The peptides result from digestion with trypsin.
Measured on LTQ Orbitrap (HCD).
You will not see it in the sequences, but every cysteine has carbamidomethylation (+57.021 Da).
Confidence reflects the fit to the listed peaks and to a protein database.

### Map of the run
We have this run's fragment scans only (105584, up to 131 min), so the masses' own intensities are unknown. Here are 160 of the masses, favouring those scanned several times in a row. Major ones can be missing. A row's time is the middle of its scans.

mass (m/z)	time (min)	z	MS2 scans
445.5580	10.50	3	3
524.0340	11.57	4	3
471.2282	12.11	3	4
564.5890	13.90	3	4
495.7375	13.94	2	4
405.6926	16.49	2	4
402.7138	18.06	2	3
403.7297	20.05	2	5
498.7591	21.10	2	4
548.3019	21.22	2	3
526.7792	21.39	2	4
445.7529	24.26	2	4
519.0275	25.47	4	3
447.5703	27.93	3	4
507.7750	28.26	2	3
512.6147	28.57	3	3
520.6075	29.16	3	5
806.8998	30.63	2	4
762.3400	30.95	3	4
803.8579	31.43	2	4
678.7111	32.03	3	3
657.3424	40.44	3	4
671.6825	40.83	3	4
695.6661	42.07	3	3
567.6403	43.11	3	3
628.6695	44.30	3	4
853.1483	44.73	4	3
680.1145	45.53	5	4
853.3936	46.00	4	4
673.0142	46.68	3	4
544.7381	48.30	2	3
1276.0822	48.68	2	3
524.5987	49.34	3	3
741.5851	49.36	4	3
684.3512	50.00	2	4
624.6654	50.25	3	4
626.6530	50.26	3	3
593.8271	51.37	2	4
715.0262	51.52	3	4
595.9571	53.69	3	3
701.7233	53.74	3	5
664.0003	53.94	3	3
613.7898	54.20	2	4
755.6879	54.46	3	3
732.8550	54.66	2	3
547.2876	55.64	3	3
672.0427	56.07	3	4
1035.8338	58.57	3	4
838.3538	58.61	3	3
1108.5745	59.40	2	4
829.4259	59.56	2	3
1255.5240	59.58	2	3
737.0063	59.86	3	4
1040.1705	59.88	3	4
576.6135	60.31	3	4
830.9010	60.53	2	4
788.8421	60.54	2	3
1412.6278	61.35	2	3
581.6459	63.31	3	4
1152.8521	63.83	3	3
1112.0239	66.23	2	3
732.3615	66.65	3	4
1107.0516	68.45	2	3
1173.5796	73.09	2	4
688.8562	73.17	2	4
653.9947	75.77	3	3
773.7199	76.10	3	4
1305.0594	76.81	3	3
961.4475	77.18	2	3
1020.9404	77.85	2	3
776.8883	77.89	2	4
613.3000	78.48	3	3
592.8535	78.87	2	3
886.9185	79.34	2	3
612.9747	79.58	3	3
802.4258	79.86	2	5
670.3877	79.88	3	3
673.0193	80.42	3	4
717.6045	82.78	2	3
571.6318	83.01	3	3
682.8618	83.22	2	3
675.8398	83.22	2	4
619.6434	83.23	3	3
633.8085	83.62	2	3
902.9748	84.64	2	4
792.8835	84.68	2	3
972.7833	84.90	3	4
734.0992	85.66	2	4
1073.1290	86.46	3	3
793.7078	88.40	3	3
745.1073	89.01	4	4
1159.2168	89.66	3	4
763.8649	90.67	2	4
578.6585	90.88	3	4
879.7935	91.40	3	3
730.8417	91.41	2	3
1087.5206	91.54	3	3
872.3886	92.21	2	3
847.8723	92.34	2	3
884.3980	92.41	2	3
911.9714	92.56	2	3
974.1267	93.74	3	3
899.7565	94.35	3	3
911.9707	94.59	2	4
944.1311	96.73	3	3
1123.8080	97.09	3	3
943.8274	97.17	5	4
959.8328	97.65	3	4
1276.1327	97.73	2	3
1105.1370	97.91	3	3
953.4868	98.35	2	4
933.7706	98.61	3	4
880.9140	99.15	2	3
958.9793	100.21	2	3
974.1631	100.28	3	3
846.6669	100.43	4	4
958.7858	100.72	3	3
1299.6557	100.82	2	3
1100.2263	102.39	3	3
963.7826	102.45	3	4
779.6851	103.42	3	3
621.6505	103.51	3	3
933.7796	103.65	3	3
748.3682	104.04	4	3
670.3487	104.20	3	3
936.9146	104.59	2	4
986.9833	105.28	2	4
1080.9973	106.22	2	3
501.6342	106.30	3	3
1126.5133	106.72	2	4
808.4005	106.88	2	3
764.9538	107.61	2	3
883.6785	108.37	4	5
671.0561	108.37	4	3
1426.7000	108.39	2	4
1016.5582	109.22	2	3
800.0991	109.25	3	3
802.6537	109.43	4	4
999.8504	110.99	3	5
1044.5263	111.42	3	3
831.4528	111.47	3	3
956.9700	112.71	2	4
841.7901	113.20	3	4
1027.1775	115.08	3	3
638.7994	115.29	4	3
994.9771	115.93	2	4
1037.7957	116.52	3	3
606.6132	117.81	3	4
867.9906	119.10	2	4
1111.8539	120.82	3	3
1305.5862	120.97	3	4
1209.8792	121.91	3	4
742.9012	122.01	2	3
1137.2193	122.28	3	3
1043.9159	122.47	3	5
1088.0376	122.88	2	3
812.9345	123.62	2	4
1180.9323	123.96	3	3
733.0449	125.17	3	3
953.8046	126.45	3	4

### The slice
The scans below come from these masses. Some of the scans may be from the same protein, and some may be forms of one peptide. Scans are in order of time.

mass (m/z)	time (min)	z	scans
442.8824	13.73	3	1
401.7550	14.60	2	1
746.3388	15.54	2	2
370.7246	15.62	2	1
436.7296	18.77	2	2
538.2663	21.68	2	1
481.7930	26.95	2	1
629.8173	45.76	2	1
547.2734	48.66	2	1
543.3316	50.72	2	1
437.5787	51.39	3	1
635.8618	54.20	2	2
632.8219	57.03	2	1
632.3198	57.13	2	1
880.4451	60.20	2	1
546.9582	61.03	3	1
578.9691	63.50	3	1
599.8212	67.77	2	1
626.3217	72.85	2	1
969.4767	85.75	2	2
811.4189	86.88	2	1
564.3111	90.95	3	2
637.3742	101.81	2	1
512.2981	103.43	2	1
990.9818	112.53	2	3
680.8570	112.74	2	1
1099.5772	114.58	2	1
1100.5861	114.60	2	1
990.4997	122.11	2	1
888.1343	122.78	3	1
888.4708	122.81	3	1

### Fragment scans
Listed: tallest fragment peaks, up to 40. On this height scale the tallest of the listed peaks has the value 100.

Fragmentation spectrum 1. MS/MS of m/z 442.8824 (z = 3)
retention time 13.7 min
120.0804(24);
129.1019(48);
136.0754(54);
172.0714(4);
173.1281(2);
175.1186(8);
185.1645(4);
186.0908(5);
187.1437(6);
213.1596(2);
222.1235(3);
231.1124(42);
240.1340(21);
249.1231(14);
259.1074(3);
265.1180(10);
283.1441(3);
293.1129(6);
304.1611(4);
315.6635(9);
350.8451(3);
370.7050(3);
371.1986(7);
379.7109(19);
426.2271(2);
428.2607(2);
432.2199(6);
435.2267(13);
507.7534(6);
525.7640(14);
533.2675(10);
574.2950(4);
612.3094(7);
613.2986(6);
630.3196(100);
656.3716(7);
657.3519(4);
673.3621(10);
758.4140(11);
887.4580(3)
Assignment: EFYEKPTQER
Confidence: secure, 99%
Fragment matches: 120.0804 -> imm F | 136.0754 -> imm Y | 175.1186 -> y1+ | 249.1231 -> a2+ | 259.1074 -> b2-H2O+ | 265.1180 -> internal YE-CO | 293.1129 -> internal YE | 304.1611 -> y2+ | 315.6635 -> y5++ | 350.8451 -> y8+++ | 370.7050 -> y6-H2O++ | 371.1986 -> y6-NH3++ | 379.7109 -> y6++ | 432.2199 -> y3+ | 435.2267 -> y7-H2O++ | 525.7640 -> y8++ | 533.2675 -> y4+ | 612.3094 -> y5-H2O+ | 613.2986 -> y5-NH3+ | 630.3196 -> y5+ | 758.4140 -> y6+ | 887.4580 -> y7+

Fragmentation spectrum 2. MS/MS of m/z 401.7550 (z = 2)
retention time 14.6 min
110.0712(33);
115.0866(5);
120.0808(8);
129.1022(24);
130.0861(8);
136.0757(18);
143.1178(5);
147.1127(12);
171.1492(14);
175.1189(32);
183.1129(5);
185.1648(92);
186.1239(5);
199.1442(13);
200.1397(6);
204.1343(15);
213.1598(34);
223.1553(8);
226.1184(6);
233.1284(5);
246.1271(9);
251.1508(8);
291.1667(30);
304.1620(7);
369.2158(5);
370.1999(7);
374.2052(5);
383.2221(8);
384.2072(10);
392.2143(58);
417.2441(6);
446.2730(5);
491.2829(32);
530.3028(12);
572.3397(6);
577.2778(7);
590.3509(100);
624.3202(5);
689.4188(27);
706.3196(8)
Assignment: IVVVTSGK
Confidence: secure, 99%
Fragment matches: 129.1022 -> y1-H2O+ | 130.0861 -> y1-NH3+ | 147.1127 -> y1+ | 171.1492 -> internal VV-CO | 185.1648 -> a2+ | 186.1239 -> y2-H2O+ | 199.1442 -> internal VV | 204.1343 -> y2+ | 213.1598 -> b2+ | 291.1667 -> y3+ | 374.2052 -> y4-H2O+ | 392.2143 -> y4+ | 491.2829 -> y5+ | 572.3397 -> y6-H2O+ | 590.3509 -> y6+ | 689.4188 -> y7+

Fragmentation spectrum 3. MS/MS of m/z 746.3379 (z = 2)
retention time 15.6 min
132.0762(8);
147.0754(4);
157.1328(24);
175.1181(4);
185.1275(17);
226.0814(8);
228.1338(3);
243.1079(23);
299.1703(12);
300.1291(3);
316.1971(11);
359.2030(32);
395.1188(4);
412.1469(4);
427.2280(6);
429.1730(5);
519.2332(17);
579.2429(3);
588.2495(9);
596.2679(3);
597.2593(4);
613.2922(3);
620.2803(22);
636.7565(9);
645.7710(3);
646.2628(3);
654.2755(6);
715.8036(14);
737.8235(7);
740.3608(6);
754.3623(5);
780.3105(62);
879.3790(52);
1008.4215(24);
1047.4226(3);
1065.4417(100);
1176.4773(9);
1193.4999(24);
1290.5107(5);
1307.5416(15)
Assignment: ALNQGEVCTCPSR
Confidence: secure, 99%
Fragment matches: 157.1328 -> a2+ | 175.1181 -> y1+ | 185.1275 -> b2+ | 228.1338 -> internal LN | 243.1079 -> internal NQ | 299.1703 -> b3+ | 300.1291 -> internal NQG | 359.2030 -> y3+ | 427.2280 -> b4+ | 429.1730 -> internal NQGE | 519.2332 -> y4+ | 588.2495 -> y10-H2O++ | 596.2679 -> b6-NH3+ | 597.2593 -> y10++ | 613.2922 -> b6+ | 620.2803 -> y5+ | 654.2755 -> y11++ | 737.8235 -> prec-NH3++ | 780.3105 -> y6+ | 879.3790 -> y7+ | 1008.4215 -> y8+ | 1047.4226 -> y9-H2O+ | 1065.4417 -> y9+ | 1176.4773 -> y10-NH3+ | 1193.4999 -> y10+ | 1290.5107 -> y11-NH3+ | 1307.5416 -> y11+

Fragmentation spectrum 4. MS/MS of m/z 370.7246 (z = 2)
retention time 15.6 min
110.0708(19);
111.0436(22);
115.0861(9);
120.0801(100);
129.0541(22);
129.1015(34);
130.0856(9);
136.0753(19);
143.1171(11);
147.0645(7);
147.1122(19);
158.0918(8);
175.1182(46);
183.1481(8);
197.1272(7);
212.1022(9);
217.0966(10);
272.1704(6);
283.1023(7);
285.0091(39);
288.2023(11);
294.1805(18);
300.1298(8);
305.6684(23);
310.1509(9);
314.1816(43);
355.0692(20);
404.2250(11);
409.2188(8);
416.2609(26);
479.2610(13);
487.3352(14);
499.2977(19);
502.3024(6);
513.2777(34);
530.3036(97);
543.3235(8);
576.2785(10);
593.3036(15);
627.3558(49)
Assignment: LPNGALR
Confidence: secure, 98%
Fragment matches: 158.0918 -> y1-NH3+ | 175.1182 -> y1+ | 183.1481 -> a2+ | 212.1022 -> internal PN | 288.2023 -> y2+ | 305.6684 -> y6-NH3++ | 314.1816 -> y6++ | 416.2609 -> y4+ | 513.2777 -> y5-NH3+ | 530.3036 -> y5+ | 627.3558 -> y6+

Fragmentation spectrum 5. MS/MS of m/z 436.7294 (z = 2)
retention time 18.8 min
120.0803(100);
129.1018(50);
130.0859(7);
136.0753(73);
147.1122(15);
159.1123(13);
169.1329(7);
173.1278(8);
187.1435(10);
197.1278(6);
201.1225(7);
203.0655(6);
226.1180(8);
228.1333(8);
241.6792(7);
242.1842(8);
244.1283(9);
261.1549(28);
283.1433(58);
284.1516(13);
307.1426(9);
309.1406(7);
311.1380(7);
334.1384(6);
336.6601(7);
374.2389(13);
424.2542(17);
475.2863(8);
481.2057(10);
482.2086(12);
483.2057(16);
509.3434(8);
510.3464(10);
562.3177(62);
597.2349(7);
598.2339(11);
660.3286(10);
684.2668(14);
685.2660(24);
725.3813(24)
Assignment: FYSTLNK
Confidence: secure, 99%
Fragment matches: 120.0803 -> imm F | 129.1018 -> y1-H2O+ | 130.0859 -> y1-NH3+ | 136.0753 -> imm Y | 147.1122 -> y1+ | 228.1333 -> internal LN | 244.1283 -> y2-NH3+ | 261.1549 -> y2+ | 283.1433 -> a2+ | 311.1380 -> b2+ | 374.2389 -> y3+ | 475.2863 -> y4+ | 481.2057 -> b4-H2O+ | 562.3177 -> y5+ | 725.3813 -> y6+

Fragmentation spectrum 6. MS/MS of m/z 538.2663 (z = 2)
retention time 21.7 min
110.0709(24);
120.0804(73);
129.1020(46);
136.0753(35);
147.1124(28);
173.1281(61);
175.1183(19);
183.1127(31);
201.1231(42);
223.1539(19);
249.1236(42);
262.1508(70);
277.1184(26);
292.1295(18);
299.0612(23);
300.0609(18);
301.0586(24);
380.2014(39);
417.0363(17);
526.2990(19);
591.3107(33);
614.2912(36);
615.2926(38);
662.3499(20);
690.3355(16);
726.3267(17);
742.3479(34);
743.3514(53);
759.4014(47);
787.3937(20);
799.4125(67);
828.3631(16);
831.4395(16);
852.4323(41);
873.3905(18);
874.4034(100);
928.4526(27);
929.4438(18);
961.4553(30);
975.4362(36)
Assignment: FECLHELK
Confidence: probable, 95%
Fragment matches: 110.0709 -> imm H | 120.0804 -> imm F | 129.1020 -> y1-H2O+ | 147.1124 -> y1+ | 249.1236 -> a2+ | 277.1184 -> b2+ | 526.2990 -> y4+ | 799.4125 -> y6+ | 928.4526 -> y7+

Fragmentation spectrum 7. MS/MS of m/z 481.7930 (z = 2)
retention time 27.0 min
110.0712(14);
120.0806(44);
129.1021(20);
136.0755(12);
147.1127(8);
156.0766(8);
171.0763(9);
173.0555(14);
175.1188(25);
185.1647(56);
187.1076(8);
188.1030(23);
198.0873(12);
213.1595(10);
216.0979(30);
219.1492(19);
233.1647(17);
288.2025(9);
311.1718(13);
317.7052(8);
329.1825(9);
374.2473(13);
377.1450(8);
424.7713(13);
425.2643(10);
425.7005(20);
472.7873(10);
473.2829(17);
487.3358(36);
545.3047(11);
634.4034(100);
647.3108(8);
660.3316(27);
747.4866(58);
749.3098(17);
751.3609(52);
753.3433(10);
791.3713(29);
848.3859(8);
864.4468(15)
Assignment: NTLFAIKR
Confidence: secure, 98%
Fragment matches: 120.0806 -> imm F | 175.1188 -> y1+ | 188.1030 -> a2+ | 198.0873 -> b2-H2O+ | 216.0979 -> b2+ | 311.1718 -> b3-H2O+ | 317.7052 -> y5++ | 329.1825 -> b3+ | 374.2473 -> y6++ | 424.7713 -> y7++ | 472.7873 -> prec-H2O++ | 473.2829 -> prec-NH3++ | 487.3358 -> y4+ | 634.4034 -> y5+ | 747.4866 -> y6+

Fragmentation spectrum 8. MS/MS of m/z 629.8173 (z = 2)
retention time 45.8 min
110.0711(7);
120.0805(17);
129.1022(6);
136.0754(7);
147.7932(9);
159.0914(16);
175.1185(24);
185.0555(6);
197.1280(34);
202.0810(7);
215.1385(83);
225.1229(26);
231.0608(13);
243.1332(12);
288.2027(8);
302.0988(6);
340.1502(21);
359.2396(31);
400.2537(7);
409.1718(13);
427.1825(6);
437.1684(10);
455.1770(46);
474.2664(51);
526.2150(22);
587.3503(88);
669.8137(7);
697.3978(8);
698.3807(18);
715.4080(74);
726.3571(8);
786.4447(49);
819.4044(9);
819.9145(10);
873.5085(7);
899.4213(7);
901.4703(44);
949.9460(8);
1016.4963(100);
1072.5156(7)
Assignment: ELDDAQLDAIR
Confidence: secure, 99%
Fragment matches: 175.1185 -> y1+ | 215.1385 -> a2+ | 225.1229 -> b2-H2O+ | 231.0608 -> internal DD | 243.1332 -> b2+ | 288.2027 -> y2+ | 302.0988 -> internal DDA | 340.1502 -> b3-H2O+ | 359.2396 -> y3+ | 455.1770 -> b4-H2O+ | 474.2664 -> y4+ | 526.2150 -> b5-H2O+ | 587.3503 -> y5+ | 697.3978 -> y6-H2O+ | 698.3807 -> y6-NH3+ | 715.4080 -> y6+ | 786.4447 -> y7+ | 901.4703 -> y8+ | 1016.4963 -> y9+

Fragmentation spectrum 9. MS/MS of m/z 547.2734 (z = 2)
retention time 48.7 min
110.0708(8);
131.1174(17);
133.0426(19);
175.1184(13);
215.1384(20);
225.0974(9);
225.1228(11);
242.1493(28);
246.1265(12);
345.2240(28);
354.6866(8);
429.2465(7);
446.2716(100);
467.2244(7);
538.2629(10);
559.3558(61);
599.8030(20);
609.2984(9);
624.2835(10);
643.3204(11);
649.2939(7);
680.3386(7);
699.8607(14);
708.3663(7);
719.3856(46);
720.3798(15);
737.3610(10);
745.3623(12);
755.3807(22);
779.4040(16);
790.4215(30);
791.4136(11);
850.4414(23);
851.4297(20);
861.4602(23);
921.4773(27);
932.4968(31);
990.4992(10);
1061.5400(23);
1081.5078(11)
Assignment: LENIMASMGK
Confidence: uncertain, 60%
Other candidates: anything else - uncertain, 40%
Fragment matches: 215.1384 -> a2+ | 225.1228 -> b2-H2O+ | 538.2629 -> prec-H2O++ | 624.2835 -> y6+ | 737.3610 -> y7+
Looks chimeric with: LQISHEAAACITGLR (3+, m/z 547.29): 175.1184 -> y1+ | 242.1493 -> b2+ | 345.2240 -> y3+ | 446.2716 -> y4+ | 559.3558 -> y5+ | 708.3663 -> b6+ | 719.3856 -> y6+ | 779.4040 -> b7+ | 790.4215 -> y7+ | 850.4414 -> b8+ | 861.4602 -> y8+ | 921.4773 -> b9+ | 932.4968 -> y9+ | 1061.5400 -> y10+ | 1081.5078 -> b10+

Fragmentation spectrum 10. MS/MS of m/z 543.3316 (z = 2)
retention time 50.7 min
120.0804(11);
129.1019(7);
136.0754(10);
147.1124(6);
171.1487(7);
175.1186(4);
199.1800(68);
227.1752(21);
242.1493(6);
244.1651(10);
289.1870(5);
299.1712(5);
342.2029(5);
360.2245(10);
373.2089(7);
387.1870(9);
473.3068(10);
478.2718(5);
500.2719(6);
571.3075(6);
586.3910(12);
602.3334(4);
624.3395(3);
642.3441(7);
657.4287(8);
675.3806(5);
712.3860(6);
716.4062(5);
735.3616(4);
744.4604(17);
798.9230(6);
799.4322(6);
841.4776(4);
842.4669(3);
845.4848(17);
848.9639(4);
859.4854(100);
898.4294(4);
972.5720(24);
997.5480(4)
Assignment: ILDSAIIAAAK
Confidence: secure, 99%
Fragment matches: 129.1019 -> y1-H2O+ | 147.1124 -> y1+ | 199.1800 -> a2+ | 227.1752 -> b2+ | 289.1870 -> y3+ | 342.2029 -> b3+ | 360.2245 -> y4+ | 387.1870 -> internal LDSA | 473.3068 -> y5+ | 478.2718 -> y10-NH3++ | 500.2719 -> b5+ | 586.3910 -> y6+ | 657.4287 -> y7+ | 744.4604 -> y8+ | 841.4776 -> y9-H2O+ | 842.4669 -> y9-NH3+ | 859.4854 -> y9+ | 972.5720 -> y10+

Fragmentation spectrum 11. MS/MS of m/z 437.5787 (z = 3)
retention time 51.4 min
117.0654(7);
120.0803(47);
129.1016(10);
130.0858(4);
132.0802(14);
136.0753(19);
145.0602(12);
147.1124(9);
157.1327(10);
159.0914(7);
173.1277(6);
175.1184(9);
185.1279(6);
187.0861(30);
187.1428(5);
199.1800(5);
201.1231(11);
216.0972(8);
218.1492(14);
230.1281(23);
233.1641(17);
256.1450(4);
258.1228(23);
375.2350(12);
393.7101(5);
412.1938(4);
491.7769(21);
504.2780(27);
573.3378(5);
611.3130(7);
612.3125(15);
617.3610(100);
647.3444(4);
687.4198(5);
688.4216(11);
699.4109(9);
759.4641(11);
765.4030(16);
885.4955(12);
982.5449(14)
Assignment: SGALPWLRPDAK
Confidence: secure, 99%
Fragment matches: 117.0654 -> a2+ | 129.1016 -> y1-H2O+ | 130.0858 -> y1-NH3+ | 145.0602 -> b2+ | 147.1124 -> y1+ | 159.0914 -> imm W | 201.1231 -> y2-NH3+ | 216.0972 -> b3+ | 218.1492 -> y2+ | 491.7769 -> y8++ | 612.3125 -> b6+ | 699.4109 -> y6+ | 765.4030 -> internal PWLRPD | 885.4955 -> y7+ | 982.5449 -> y8+

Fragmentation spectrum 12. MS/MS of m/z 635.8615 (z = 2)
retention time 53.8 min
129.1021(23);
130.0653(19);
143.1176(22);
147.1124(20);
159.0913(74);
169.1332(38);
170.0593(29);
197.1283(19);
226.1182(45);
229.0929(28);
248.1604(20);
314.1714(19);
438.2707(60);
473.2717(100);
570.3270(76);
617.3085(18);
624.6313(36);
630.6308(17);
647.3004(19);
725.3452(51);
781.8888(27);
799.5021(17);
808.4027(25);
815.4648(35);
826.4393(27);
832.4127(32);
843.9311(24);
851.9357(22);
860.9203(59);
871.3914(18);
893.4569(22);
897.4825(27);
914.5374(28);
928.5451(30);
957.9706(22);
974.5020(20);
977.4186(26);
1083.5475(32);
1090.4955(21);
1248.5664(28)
Assignment: NNIEAVNLALAK at M+1
Confidence: uncertain, 60%
Other candidates: IGGDLPKGRETK - outside chance, 15%; anything else - outside chance, 25%
More than one sequence is compatible with the scan.
Fragment matches, taking the likeliest candidate: 129.1021 -> y1-H2O+ | 147.1124 -> y1+ | 229.0929 -> b2+ | 799.5021 -> y8+ | 928.5451 -> y9+

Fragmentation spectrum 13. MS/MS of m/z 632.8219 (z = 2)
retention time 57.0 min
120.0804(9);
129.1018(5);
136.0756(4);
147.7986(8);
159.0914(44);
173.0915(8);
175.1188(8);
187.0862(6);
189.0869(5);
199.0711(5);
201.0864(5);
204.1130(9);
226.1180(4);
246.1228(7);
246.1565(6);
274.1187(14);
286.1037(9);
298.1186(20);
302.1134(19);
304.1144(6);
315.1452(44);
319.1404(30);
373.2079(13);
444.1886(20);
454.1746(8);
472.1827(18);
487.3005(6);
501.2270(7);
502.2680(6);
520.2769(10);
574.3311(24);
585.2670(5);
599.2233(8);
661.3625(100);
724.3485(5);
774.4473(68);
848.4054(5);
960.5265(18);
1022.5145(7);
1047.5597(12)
Assignment: ESSWLSSQLAR at M+1
Confidence: secure, 99%
Fragment matches: 159.0914 -> imm W | 175.1188 -> y1+ | 189.0869 -> a2+ | 199.0711 -> b2-H2O+ | 246.1228 -> internal SW-CO | 246.1565 -> y2+ | 274.1187 -> internal SW | 286.1037 -> b3-H2O+ | 304.1144 -> b3+ | 472.1827 -> b4-H2O+ | 487.3005 -> y4+ | 574.3311 -> y5+ | 585.2670 -> b5-H2O+ | 661.3625 -> y6+ | 774.4473 -> y7+ | 960.5265 -> y8+ | 1047.5597 -> y9+

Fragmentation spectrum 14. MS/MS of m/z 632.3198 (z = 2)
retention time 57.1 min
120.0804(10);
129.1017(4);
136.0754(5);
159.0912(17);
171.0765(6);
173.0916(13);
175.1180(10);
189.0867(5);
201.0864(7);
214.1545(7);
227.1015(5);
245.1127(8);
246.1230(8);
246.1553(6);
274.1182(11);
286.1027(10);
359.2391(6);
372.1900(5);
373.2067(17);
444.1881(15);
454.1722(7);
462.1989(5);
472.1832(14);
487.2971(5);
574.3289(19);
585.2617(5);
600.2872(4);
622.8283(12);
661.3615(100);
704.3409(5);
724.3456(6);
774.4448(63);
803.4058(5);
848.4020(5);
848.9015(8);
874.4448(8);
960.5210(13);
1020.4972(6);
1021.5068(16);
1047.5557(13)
Assignment: ESSWLSSQLAR
Confidence: secure, 99%
Fragment matches: 159.0912 -> imm W | 175.1180 -> y1+ | 189.0867 -> a2+ | 246.1230 -> internal SW-CO | 246.1553 -> y2+ | 274.1182 -> internal SW | 286.1027 -> b3-H2O+ | 359.2391 -> y3+ | 472.1832 -> b4-H2O+ | 487.2971 -> y4+ | 574.3289 -> y5+ | 585.2617 -> b5-H2O+ | 661.3615 -> y6+ | 774.4448 -> y7+ | 960.5210 -> y8+ | 1047.5557 -> y9+

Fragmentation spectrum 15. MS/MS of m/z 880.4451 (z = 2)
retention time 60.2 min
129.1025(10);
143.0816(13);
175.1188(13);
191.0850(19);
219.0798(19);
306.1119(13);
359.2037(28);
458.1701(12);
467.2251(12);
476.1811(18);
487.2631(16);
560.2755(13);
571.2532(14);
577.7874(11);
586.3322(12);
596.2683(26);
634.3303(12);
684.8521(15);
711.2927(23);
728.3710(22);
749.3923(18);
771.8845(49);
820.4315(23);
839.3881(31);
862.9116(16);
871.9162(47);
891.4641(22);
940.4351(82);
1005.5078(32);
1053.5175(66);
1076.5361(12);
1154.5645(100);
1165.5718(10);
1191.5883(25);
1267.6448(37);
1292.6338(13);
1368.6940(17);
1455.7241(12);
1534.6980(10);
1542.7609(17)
Assignment: ALGPETWNAAYVQPSR
Confidence: secure, 99%
Fragment matches: 175.1188 -> y1+ | 359.2037 -> y3+ | 487.2631 -> y4+ | 586.3322 -> y5+ | 749.3923 -> y6+ | 820.4315 -> y7+ | 871.9162 -> prec-NH3++ | 891.4641 -> y8+ | 1005.5078 -> y9+ | 1191.5883 -> y10+ | 1292.6338 -> y11+

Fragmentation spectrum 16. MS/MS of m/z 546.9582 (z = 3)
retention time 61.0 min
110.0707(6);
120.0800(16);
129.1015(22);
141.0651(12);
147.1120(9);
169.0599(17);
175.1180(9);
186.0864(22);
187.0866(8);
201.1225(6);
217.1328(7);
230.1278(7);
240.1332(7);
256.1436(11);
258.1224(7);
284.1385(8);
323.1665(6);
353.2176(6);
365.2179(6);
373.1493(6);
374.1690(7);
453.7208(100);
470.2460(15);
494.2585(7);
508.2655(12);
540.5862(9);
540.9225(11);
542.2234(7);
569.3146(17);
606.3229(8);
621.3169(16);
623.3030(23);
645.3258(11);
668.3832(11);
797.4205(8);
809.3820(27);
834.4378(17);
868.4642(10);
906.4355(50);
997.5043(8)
Assignment: QLGVPFEAEVVSAHR
Confidence: secure, 98%
Fragment matches: 110.0707 -> imm H | 120.0800 -> imm F | 175.1180 -> y1+ | 374.1690 -> internal PFE | 470.2460 -> y4+ | 569.3146 -> y5+ | 621.3169 -> y11++ | 668.3832 -> y6+ | 797.4205 -> y7+ | 868.4642 -> y8+ | 997.5043 -> y9+

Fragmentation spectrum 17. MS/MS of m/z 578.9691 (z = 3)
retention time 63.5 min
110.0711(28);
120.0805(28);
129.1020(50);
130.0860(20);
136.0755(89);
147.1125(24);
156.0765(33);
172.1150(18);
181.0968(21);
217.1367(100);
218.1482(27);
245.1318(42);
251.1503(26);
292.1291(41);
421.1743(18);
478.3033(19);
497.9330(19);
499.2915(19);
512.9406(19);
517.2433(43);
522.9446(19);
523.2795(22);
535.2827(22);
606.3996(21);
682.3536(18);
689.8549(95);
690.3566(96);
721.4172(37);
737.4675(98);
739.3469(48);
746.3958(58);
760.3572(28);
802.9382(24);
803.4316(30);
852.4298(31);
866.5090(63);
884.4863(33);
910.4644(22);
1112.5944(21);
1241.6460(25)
Assignment: EAGVFHHLITLPTYH
Confidence: uncertain, 50%
Other candidates: anything else - uncertain, 50%
Fragment matches: 110.0711 -> imm H | 120.0805 -> imm F | 136.0755 -> imm Y | 156.0765 -> y1+ | 517.2433 -> y4+ | 689.8549 -> y11++ | 690.3566 -> y11++ iso1 | 760.3572 -> b7-H2O+ | 803.4316 -> y14++

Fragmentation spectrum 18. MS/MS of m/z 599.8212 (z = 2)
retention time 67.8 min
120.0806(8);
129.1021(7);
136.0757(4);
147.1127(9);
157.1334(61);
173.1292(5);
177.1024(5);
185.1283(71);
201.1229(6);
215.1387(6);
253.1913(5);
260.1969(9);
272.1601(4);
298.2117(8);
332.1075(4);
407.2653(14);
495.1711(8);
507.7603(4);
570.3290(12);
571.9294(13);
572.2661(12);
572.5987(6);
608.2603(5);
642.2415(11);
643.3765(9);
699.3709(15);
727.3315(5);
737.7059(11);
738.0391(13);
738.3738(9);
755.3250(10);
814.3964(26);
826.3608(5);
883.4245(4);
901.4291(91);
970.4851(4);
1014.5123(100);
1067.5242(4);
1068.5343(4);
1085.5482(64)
Assignment: IALSDEYFIK
Confidence: secure, 99%
Fragment matches: 120.0806 -> imm F | 129.1021 -> y1-H2O+ | 136.0757 -> imm Y | 147.1127 -> y1+ | 157.1334 -> a2+ | 173.1292 -> internal LS-CO | 185.1283 -> b2+ | 201.1229 -> internal LS | 260.1969 -> y2+ | 272.1601 -> internal ALS | 298.2117 -> b3+ | 332.1075 -> internal SDE | 407.2653 -> y3+ | 495.1711 -> internal SDEY | 507.7603 -> y8++ | 570.3290 -> y4+ | 699.3709 -> y5+ | 814.3964 -> y6+ | 883.4245 -> y7-H2O+ | 901.4291 -> y7+ | 1014.5123 -> y8+ | 1085.5482 -> y9+

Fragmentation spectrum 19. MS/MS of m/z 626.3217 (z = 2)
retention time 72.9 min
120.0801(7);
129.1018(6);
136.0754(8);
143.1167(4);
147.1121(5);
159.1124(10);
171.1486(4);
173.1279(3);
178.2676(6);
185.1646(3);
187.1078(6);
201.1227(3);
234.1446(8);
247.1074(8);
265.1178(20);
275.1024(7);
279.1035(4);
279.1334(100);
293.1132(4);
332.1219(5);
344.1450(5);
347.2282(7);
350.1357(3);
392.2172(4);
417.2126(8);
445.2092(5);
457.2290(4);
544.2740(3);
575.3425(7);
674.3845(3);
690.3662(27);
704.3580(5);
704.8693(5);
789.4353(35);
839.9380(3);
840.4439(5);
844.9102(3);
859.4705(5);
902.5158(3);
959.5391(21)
Assignment: EYGLVDEVLSK
Confidence: probable, 90%
Fragment matches: 129.1018 -> y1-H2O+ | 136.0754 -> imm Y | 147.1121 -> y1+ | 173.1279 -> internal LS-CO | 201.1227 -> internal LS | 234.1446 -> y2+ | 265.1178 -> a2+ | 275.1024 -> b2-H2O+ | 293.1132 -> b2+ | 332.1219 -> b3-H2O+ | 344.1450 -> internal VDE | 347.2282 -> y3+ | 350.1357 -> b3+ | 445.2092 -> b4-H2O+ | 457.2290 -> internal LVDE | 544.2740 -> b5-H2O+ | 575.3425 -> y5+ | 690.3662 -> y6+ | 789.4353 -> y7+ | 902.5158 -> y8+ | 959.5391 -> y9+

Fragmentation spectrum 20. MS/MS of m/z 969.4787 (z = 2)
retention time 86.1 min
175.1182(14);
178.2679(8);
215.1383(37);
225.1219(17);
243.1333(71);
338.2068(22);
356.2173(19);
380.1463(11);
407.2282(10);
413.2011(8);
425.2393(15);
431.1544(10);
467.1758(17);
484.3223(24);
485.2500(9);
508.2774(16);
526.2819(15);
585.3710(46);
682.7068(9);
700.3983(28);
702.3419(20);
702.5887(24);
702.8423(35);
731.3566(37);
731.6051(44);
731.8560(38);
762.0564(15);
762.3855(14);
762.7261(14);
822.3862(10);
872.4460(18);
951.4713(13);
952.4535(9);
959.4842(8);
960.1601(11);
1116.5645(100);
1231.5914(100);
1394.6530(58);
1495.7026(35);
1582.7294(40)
Assignment: ELLSTYDFPGDDTPVIR
Confidence: secure, 99%
Fragment matches: 175.1182 -> y1+ | 215.1383 -> a2+ | 225.1219 -> b2-H2O+ | 243.1333 -> b2+ | 338.2068 -> b3-H2O+ | 356.2173 -> b3+ | 380.1463 -> internal TYD | 413.2011 -> internal DTPV | 425.2393 -> b4-H2O+ | 467.1758 -> internal STYD | 484.3223 -> y4+ | 485.2500 -> y9++ | 526.2819 -> b5-H2O+ | 585.3710 -> y5+ | 700.3983 -> y6+ | 822.3862 -> b7+ | 872.4460 -> y8+ | 1116.5645 -> y10+ | 1231.5914 -> y11+ | 1394.6530 -> y12+ | 1495.7026 -> y13+ | 1582.7294 -> y14+

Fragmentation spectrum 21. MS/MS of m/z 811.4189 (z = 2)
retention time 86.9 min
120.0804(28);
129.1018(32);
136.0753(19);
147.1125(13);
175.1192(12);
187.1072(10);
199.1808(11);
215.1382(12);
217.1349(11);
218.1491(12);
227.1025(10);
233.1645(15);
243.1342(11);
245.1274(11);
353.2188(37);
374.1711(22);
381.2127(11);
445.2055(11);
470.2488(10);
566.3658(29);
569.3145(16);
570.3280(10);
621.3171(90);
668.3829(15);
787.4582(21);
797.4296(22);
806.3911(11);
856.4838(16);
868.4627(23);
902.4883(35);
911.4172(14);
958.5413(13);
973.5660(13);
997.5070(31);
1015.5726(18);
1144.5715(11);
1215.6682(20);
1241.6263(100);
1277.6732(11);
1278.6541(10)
Relative to scan 16, this peptide measures about 17.03 Da lighter. The peaks in common include that scan's y1+, y4+, y5+, y6+, y7+, y8+, y9+ and y11++.
Assignment: [Gln->pyro-Glu]-QLGVPFEAEVVSAHR
Confidence: secure, 99%
Fragment matches: 120.0804 -> imm F | 175.1192 -> y1+ | 187.1072 -> internal VS | 217.1349 -> internal PF-CO | 245.1274 -> internal PF | 353.2188 -> a4+ | 374.1711 -> internal PFE | 381.2127 -> b4+ | 445.2055 -> internal PFEA | 470.2488 -> y4+ | 569.3145 -> y5+ | 621.3171 -> y11++ | 668.3829 -> y6+ | 797.4296 -> y7+ | 868.4627 -> y8+ | 997.5070 -> y9+ | 1144.5715 -> y10+ | 1241.6263 -> y11+

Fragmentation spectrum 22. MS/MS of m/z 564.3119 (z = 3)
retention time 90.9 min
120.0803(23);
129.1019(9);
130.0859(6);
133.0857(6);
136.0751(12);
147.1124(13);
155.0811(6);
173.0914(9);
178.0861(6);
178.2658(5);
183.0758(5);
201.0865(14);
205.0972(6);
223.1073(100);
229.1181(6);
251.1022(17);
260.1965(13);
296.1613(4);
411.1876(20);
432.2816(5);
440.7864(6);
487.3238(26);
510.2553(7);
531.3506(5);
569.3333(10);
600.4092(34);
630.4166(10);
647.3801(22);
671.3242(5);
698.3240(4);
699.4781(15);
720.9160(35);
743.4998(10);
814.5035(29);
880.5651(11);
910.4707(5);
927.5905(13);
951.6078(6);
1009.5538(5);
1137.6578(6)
Assignment: SYFGVDAAHIVVATLK
Confidence: secure, 99%
Fragment matches: 120.0803 -> imm F | 129.1019 -> y1-H2O+ | 130.0859 -> y1-NH3+ | 136.0751 -> imm Y | 147.1124 -> y1+ | 155.0811 -> internal AT-H2O | 173.0914 -> internal AT | 205.0972 -> internal FG | 223.1073 -> a2+ | 251.1022 -> b2+ | 260.1965 -> y2+ | 432.2816 -> y4+ | 440.7864 -> y8++ | 531.3506 -> y5+ | 569.3333 -> y11++ | 630.4166 -> y6+ | 647.3801 -> y13++ | 720.9160 -> y14++ | 743.4998 -> y7+ | 880.5651 -> y8+ | 951.6078 -> y9+ | 1137.6578 -> y11+
Looks chimeric with: EALDVLGAVLK (2+, m/z 564.34): 201.0865 -> b2+ | 487.3238 -> y5+ | 600.4092 -> y6+ | 699.4781 -> y7+ | 814.5035 -> y8+ | 927.5905 -> y9+

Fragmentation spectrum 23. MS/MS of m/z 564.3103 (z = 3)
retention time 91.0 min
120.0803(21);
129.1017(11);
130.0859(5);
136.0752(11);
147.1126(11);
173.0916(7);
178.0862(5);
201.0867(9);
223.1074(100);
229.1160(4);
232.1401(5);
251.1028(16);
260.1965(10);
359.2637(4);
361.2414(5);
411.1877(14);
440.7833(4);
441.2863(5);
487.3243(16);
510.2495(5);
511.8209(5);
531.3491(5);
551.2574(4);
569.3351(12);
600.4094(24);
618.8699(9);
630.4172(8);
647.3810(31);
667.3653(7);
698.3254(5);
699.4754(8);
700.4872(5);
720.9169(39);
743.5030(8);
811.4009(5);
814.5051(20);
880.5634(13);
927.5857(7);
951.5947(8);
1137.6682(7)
Same precursor as scan 22 and at about the same time. The peaks in common include scan 22's y7+, y8+, y8++, y9+, y11+, y11++, y13++ and y14++.
Assignment: SYFGVDAAHIVVATLK
Confidence: secure, 99%
Fragment matches: 120.0803 -> imm F | 129.1017 -> y1-H2O+ | 130.0859 -> y1-NH3+ | 136.0752 -> imm Y | 147.1126 -> y1+ | 173.0916 -> internal AT | 223.1074 -> a2+ | 251.1028 -> b2+ | 260.1965 -> y2+ | 361.2414 -> y3+ | 440.7833 -> y8++ | 511.8209 -> y10++ | 531.3491 -> y5+ | 569.3351 -> y11++ | 618.8699 -> y12++ | 630.4172 -> y6+ | 647.3810 -> y13++ | 720.9169 -> y14++ | 743.5030 -> y7+ | 880.5634 -> y8+ | 951.5947 -> y9+ | 1137.6682 -> y11+
Looks chimeric with: EALDVLGAVLK (2+, m/z 564.34): 201.0867 -> b2+ | 359.2637 -> y3+ | 487.3243 -> y5+ | 600.4094 -> y6+ | 699.4754 -> y7+ | 814.5051 -> y8+ | 927.5857 -> y9+

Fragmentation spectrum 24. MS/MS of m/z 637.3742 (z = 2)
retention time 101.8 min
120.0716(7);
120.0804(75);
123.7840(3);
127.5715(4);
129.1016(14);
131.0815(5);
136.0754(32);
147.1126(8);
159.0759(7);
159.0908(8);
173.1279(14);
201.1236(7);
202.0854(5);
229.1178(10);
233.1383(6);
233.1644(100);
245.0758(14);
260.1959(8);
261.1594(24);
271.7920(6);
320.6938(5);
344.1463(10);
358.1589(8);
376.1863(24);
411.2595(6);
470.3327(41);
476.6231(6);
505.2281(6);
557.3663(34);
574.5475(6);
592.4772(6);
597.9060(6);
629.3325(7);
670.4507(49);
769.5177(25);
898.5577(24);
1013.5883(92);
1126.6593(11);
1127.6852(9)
Assignment: FLDEVLSPLLK
Confidence: secure, 99%
Fragment matches: 120.0804 -> imm F | 129.1016 -> y1-H2O+ | 147.1126 -> y1+ | 173.1279 -> internal LS-CO | 201.1236 -> internal LS | 229.1178 -> internal LD | 233.1644 -> a2+ | 245.0758 -> internal DE | 260.1959 -> y2+ | 261.1594 -> b2+ | 344.1463 -> internal DEV | 358.1589 -> internal LDE | 376.1863 -> b3+ | 411.2595 -> internal LSPL | 470.3327 -> y4+ | 505.2281 -> b4+ | 557.3663 -> y5+ | 670.4507 -> y6+ | 769.5177 -> y7+ | 898.5577 -> y8+ | 1013.5883 -> y9+ | 1126.6593 -> y10+

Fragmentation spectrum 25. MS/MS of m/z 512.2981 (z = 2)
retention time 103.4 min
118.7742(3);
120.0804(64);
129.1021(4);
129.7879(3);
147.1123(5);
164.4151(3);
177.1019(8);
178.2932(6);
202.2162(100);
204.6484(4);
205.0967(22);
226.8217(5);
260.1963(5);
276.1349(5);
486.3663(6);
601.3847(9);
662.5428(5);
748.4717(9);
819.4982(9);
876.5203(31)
Assignment: FGAFDLLLK
Confidence: secure, 99%
Fragment matches: 120.0804 -> imm F | 129.1021 -> y1-H2O+ | 147.1123 -> y1+ | 177.1019 -> a2+ | 205.0967 -> b2+ | 260.1963 -> y2+ | 276.1349 -> b3+ | 486.3663 -> y4+ | 601.3847 -> y5+ | 748.4717 -> y6+ | 819.4982 -> y7+ | 876.5203 -> y8+

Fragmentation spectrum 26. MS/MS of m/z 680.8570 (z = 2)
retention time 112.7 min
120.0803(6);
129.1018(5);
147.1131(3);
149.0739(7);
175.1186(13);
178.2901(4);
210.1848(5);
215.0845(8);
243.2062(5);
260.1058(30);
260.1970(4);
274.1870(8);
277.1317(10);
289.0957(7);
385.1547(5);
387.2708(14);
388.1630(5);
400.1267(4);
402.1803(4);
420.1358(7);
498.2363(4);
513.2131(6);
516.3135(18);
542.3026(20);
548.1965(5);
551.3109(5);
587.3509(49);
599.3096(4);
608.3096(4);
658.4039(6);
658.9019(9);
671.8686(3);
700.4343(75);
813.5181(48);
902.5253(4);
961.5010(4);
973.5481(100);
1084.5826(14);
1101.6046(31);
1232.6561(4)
Assignment: GAMQCILAELVR
Confidence: secure, 99%
Fragment matches: 175.1186 -> y1+ | 260.1058 -> b3+ | 274.1870 -> y2+ | 289.0957 -> internal QC | 387.2708 -> y3+ | 388.1630 -> b4+ | 402.1803 -> internal QCI | 420.1358 -> internal MQC | 516.3135 -> y4+ | 542.3026 -> y9-H2O++ | 548.1965 -> b5+ | 551.3109 -> y9++ | 587.3509 -> y5+ | 608.3096 -> y10-NH3++ | 700.4343 -> y6+ | 813.5181 -> y7+ | 973.5481 -> y8+ | 1084.5826 -> y9-NH3+ | 1101.6046 -> y9+ | 1232.6561 -> y10+

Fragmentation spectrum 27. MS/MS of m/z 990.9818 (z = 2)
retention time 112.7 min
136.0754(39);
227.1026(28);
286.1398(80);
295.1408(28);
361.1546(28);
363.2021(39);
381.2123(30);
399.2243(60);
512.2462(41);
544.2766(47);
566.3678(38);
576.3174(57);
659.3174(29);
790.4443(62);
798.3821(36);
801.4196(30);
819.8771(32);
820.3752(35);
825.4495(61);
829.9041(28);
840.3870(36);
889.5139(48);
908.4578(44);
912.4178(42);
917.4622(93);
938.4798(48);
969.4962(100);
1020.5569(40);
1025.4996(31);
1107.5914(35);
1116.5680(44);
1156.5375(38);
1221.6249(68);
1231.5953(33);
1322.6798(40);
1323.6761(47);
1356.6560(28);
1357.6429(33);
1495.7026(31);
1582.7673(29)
Assignment: [Carbamyl]-ELLSTYDFPGDDTPVIR
Confidence: outside chance, 35%
Other candidates: anything else - favoured, 65%
Fragment matches: 136.0754 -> imm Y | 286.1398 -> b2+ | 381.2123 -> b3-H2O+ | 399.2243 -> b3+ | 969.4962 -> y9+ | 1116.5680 -> y10+ | 1231.5953 -> y11+ | 1495.7026 -> y13+

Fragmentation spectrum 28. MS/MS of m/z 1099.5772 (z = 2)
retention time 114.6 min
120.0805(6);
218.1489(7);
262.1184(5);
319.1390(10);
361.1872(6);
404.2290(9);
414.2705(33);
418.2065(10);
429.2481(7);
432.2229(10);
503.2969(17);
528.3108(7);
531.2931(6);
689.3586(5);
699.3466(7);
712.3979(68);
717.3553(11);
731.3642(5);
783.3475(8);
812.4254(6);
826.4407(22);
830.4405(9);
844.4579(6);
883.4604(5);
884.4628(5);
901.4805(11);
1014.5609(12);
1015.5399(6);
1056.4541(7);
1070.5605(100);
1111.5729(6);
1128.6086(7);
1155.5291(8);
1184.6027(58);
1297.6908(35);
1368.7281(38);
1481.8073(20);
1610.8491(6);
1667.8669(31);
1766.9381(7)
Assignment: GIGGFVGELALNPFNPSNPVAK
Confidence: probable, 90%
Fragment matches: 120.0805 -> imm F | 218.1489 -> y2+ | 262.1184 -> internal FN | 361.1872 -> internal GGFV | 404.2290 -> a5+ | 414.2705 -> y4+ | 432.2229 -> b5+ | 503.2969 -> a6+ | 528.3108 -> y5+ | 531.2931 -> b6+ | 689.3586 -> a8+ | 699.3466 -> b8-H2O+ | 712.3979 -> y7+ | 717.3553 -> b8+ | 812.4254 -> b9-H2O+ | 826.4407 -> y8+ | 830.4405 -> b9+ | 883.4604 -> b10-H2O+ | 884.4628 -> b10-H2O+ iso1 | 901.4805 -> b10+ | 1014.5609 -> b11+ | 1070.5605 -> y10+ | 1111.5729 -> b12-NH3+ | 1128.6086 -> b12+ | 1184.6027 -> y11+ | 1297.6908 -> y12+ | 1368.7281 -> y13+ | 1481.8073 -> y14+ | 1610.8491 -> y15+ | 1667.8669 -> y16+ | 1766.9381 -> y17+

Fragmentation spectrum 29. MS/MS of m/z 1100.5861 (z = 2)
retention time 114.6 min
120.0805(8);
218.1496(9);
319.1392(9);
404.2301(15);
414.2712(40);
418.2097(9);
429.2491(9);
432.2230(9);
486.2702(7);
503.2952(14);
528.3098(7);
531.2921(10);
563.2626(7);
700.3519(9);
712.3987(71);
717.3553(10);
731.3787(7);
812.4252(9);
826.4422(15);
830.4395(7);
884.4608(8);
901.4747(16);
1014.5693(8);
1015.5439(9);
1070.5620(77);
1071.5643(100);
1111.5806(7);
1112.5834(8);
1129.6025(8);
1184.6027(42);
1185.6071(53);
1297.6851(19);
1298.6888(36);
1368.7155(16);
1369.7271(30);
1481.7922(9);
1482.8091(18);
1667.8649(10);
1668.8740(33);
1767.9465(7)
Assignment: GIGGFVGELALNPFNPSNPVAK at M+2
Confidence: probable, 95%
Fragment matches: 120.0805 -> imm F | 218.1496 -> y2+ | 404.2301 -> a5+ | 414.2712 -> y4+ | 432.2230 -> b5+ | 503.2952 -> a6+ | 528.3098 -> y5+ | 531.2921 -> b6+ | 712.3987 -> y7+ | 717.3553 -> b8+ | 812.4252 -> b9-H2O+ | 826.4422 -> y8+ | 830.4395 -> b9+ | 901.4747 -> b10+ | 1014.5693 -> b11+ | 1070.5620 -> y10+ | 1071.5643 -> y10+ iso1 | 1111.5806 -> b12-NH3+ | 1112.5834 -> b12-NH3+ iso1 | 1184.6027 -> y11+ | 1185.6071 -> y11+ iso1 | 1297.6851 -> y12+ | 1298.6888 -> y12+ iso1 | 1368.7155 -> y13+ | 1369.7271 -> y13+ iso1 | 1481.7922 -> y14+ | 1667.8649 -> y16+ | 1668.8740 -> y16+ iso1

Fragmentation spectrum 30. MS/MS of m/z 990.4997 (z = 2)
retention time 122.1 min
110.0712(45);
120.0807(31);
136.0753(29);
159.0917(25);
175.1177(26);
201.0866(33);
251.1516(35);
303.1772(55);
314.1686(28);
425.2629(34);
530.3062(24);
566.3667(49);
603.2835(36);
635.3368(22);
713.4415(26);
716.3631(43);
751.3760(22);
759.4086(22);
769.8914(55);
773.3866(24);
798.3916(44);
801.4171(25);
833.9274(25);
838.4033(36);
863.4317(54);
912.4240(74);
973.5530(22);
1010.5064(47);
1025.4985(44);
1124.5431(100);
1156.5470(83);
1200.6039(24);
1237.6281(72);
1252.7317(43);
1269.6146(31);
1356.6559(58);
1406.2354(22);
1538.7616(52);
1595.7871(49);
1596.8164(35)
Assignment: AEIAGPGFINFFLNADQR
Confidence: secure, 99%
Fragment matches: 120.0807 -> imm F | 175.1177 -> y1+ | 201.0866 -> b2+ | 303.1772 -> y2+ | 314.1686 -> b3+ | 603.2835 -> y5+ | 716.3631 -> y6+ | 769.8914 -> y13++ | 798.3916 -> y14++ | 833.9274 -> y15++ | 863.4317 -> y7+ | 1010.5064 -> y8+ | 1124.5431 -> y9+ | 1237.6281 -> y10+ | 1538.7616 -> y13+ | 1595.7871 -> y14+

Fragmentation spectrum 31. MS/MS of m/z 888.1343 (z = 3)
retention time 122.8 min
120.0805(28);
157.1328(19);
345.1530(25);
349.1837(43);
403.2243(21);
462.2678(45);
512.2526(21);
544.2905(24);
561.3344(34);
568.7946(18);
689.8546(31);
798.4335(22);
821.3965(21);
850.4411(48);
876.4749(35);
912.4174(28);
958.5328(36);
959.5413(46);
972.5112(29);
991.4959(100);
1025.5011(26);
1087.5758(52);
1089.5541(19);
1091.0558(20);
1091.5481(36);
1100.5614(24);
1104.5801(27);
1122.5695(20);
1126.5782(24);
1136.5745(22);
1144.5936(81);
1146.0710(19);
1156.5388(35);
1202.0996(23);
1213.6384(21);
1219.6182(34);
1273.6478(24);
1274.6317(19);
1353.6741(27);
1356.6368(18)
Assignment: IPTVAHSLDMALEALQADHEFLLK
Confidence: probable, 90%
Fragment matches: 120.0805 -> imm F | 568.7946 -> b11++ | 689.8546 -> b13++ | 850.4411 -> y23+++ | 972.5112 -> y8+ | 1091.0558 -> y19++ | 1091.5481 -> y19++ iso1 | 1100.5614 -> y9+ | 1126.5782 -> y20++ | 1136.5745 -> b11+ | 1202.0996 -> b22++ | 1213.6384 -> y10+

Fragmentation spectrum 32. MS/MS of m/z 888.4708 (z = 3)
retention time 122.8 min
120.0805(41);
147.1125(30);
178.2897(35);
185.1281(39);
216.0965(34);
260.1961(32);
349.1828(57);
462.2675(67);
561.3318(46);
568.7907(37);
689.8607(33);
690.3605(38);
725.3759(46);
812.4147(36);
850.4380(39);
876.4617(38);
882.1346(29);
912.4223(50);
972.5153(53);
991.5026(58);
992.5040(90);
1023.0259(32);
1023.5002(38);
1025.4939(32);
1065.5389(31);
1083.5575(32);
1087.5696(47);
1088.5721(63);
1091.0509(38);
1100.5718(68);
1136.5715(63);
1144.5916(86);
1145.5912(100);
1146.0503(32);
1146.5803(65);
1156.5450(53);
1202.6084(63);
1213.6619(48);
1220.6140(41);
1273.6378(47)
Assignment: IPTVAHSLDMALEALQADHEFLLK at M+1
Confidence: probable, 90%
Fragment matches: 120.0805 -> imm F | 147.1125 -> y1+ | 260.1961 -> y2+ | 568.7907 -> b11++ | 689.8607 -> b13++ | 690.3605 -> b13++ iso1 | 725.3759 -> b14++ | 850.4380 -> y23+++ | 882.1346 -> prec-H2O+++ | 972.5153 -> y8+ | 1065.5389 -> b10+ | 1091.0509 -> y19++ | 1100.5718 -> y9+ | 1136.5715 -> b11+ | 1213.6619 -> y10+

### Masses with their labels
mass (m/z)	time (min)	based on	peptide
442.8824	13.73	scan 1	EFYEKPTQER
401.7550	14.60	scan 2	IVVVTSGK
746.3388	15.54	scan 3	ALNQGEVCTCPSR
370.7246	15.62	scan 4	LPNGALR
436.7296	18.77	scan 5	FYSTLNK
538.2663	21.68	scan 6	FECLHELK
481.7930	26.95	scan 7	NTLFAIKR
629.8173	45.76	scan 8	ELDDAQLDAIR
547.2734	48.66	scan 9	LENIMASMGK (uncertain)
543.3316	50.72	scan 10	ILDSAIIAAAK
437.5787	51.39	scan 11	SGALPWLRPDAK
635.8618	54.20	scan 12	NNIEAVNLALAK at M+1 (uncertain)
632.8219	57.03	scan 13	ESSWLSSQLAR at M+1
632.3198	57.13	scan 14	ESSWLSSQLAR
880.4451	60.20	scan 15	ALGPETWNAAYVQPSR
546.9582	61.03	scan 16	QLGVPFEAEVVSAHR
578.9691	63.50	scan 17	EAGVFHHLITLPTYH (uncertain)
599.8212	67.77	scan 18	IALSDEYFIK
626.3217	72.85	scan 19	EYGLVDEVLSK
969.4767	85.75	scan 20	ELLSTYDFPGDDTPVIR
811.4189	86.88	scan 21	[Gln->pyro-Glu]-QLGVPFEAEVVSAHR
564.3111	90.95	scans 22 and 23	SYFGVDAAHIVVATLK
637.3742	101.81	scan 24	FLDEVLSPLLK
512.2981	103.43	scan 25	FGAFDLLLK
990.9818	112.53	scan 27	[Carbamyl]-ELLSTYDFPGDDTPVIR (only a guess)
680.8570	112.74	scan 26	GAMQCILAELVR
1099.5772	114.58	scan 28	GIGGFVGELALNPFNPSNPVAK
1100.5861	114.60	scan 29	GIGGFVGELALNPFNPSNPVAK at M+2
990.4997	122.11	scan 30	AEIAGPGFINFFLNADQR
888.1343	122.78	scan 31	IPTVAHSLDMALEALQADHEFLLK
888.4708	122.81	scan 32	IPTVAHSLDMALEALQADHEFLLK at M+1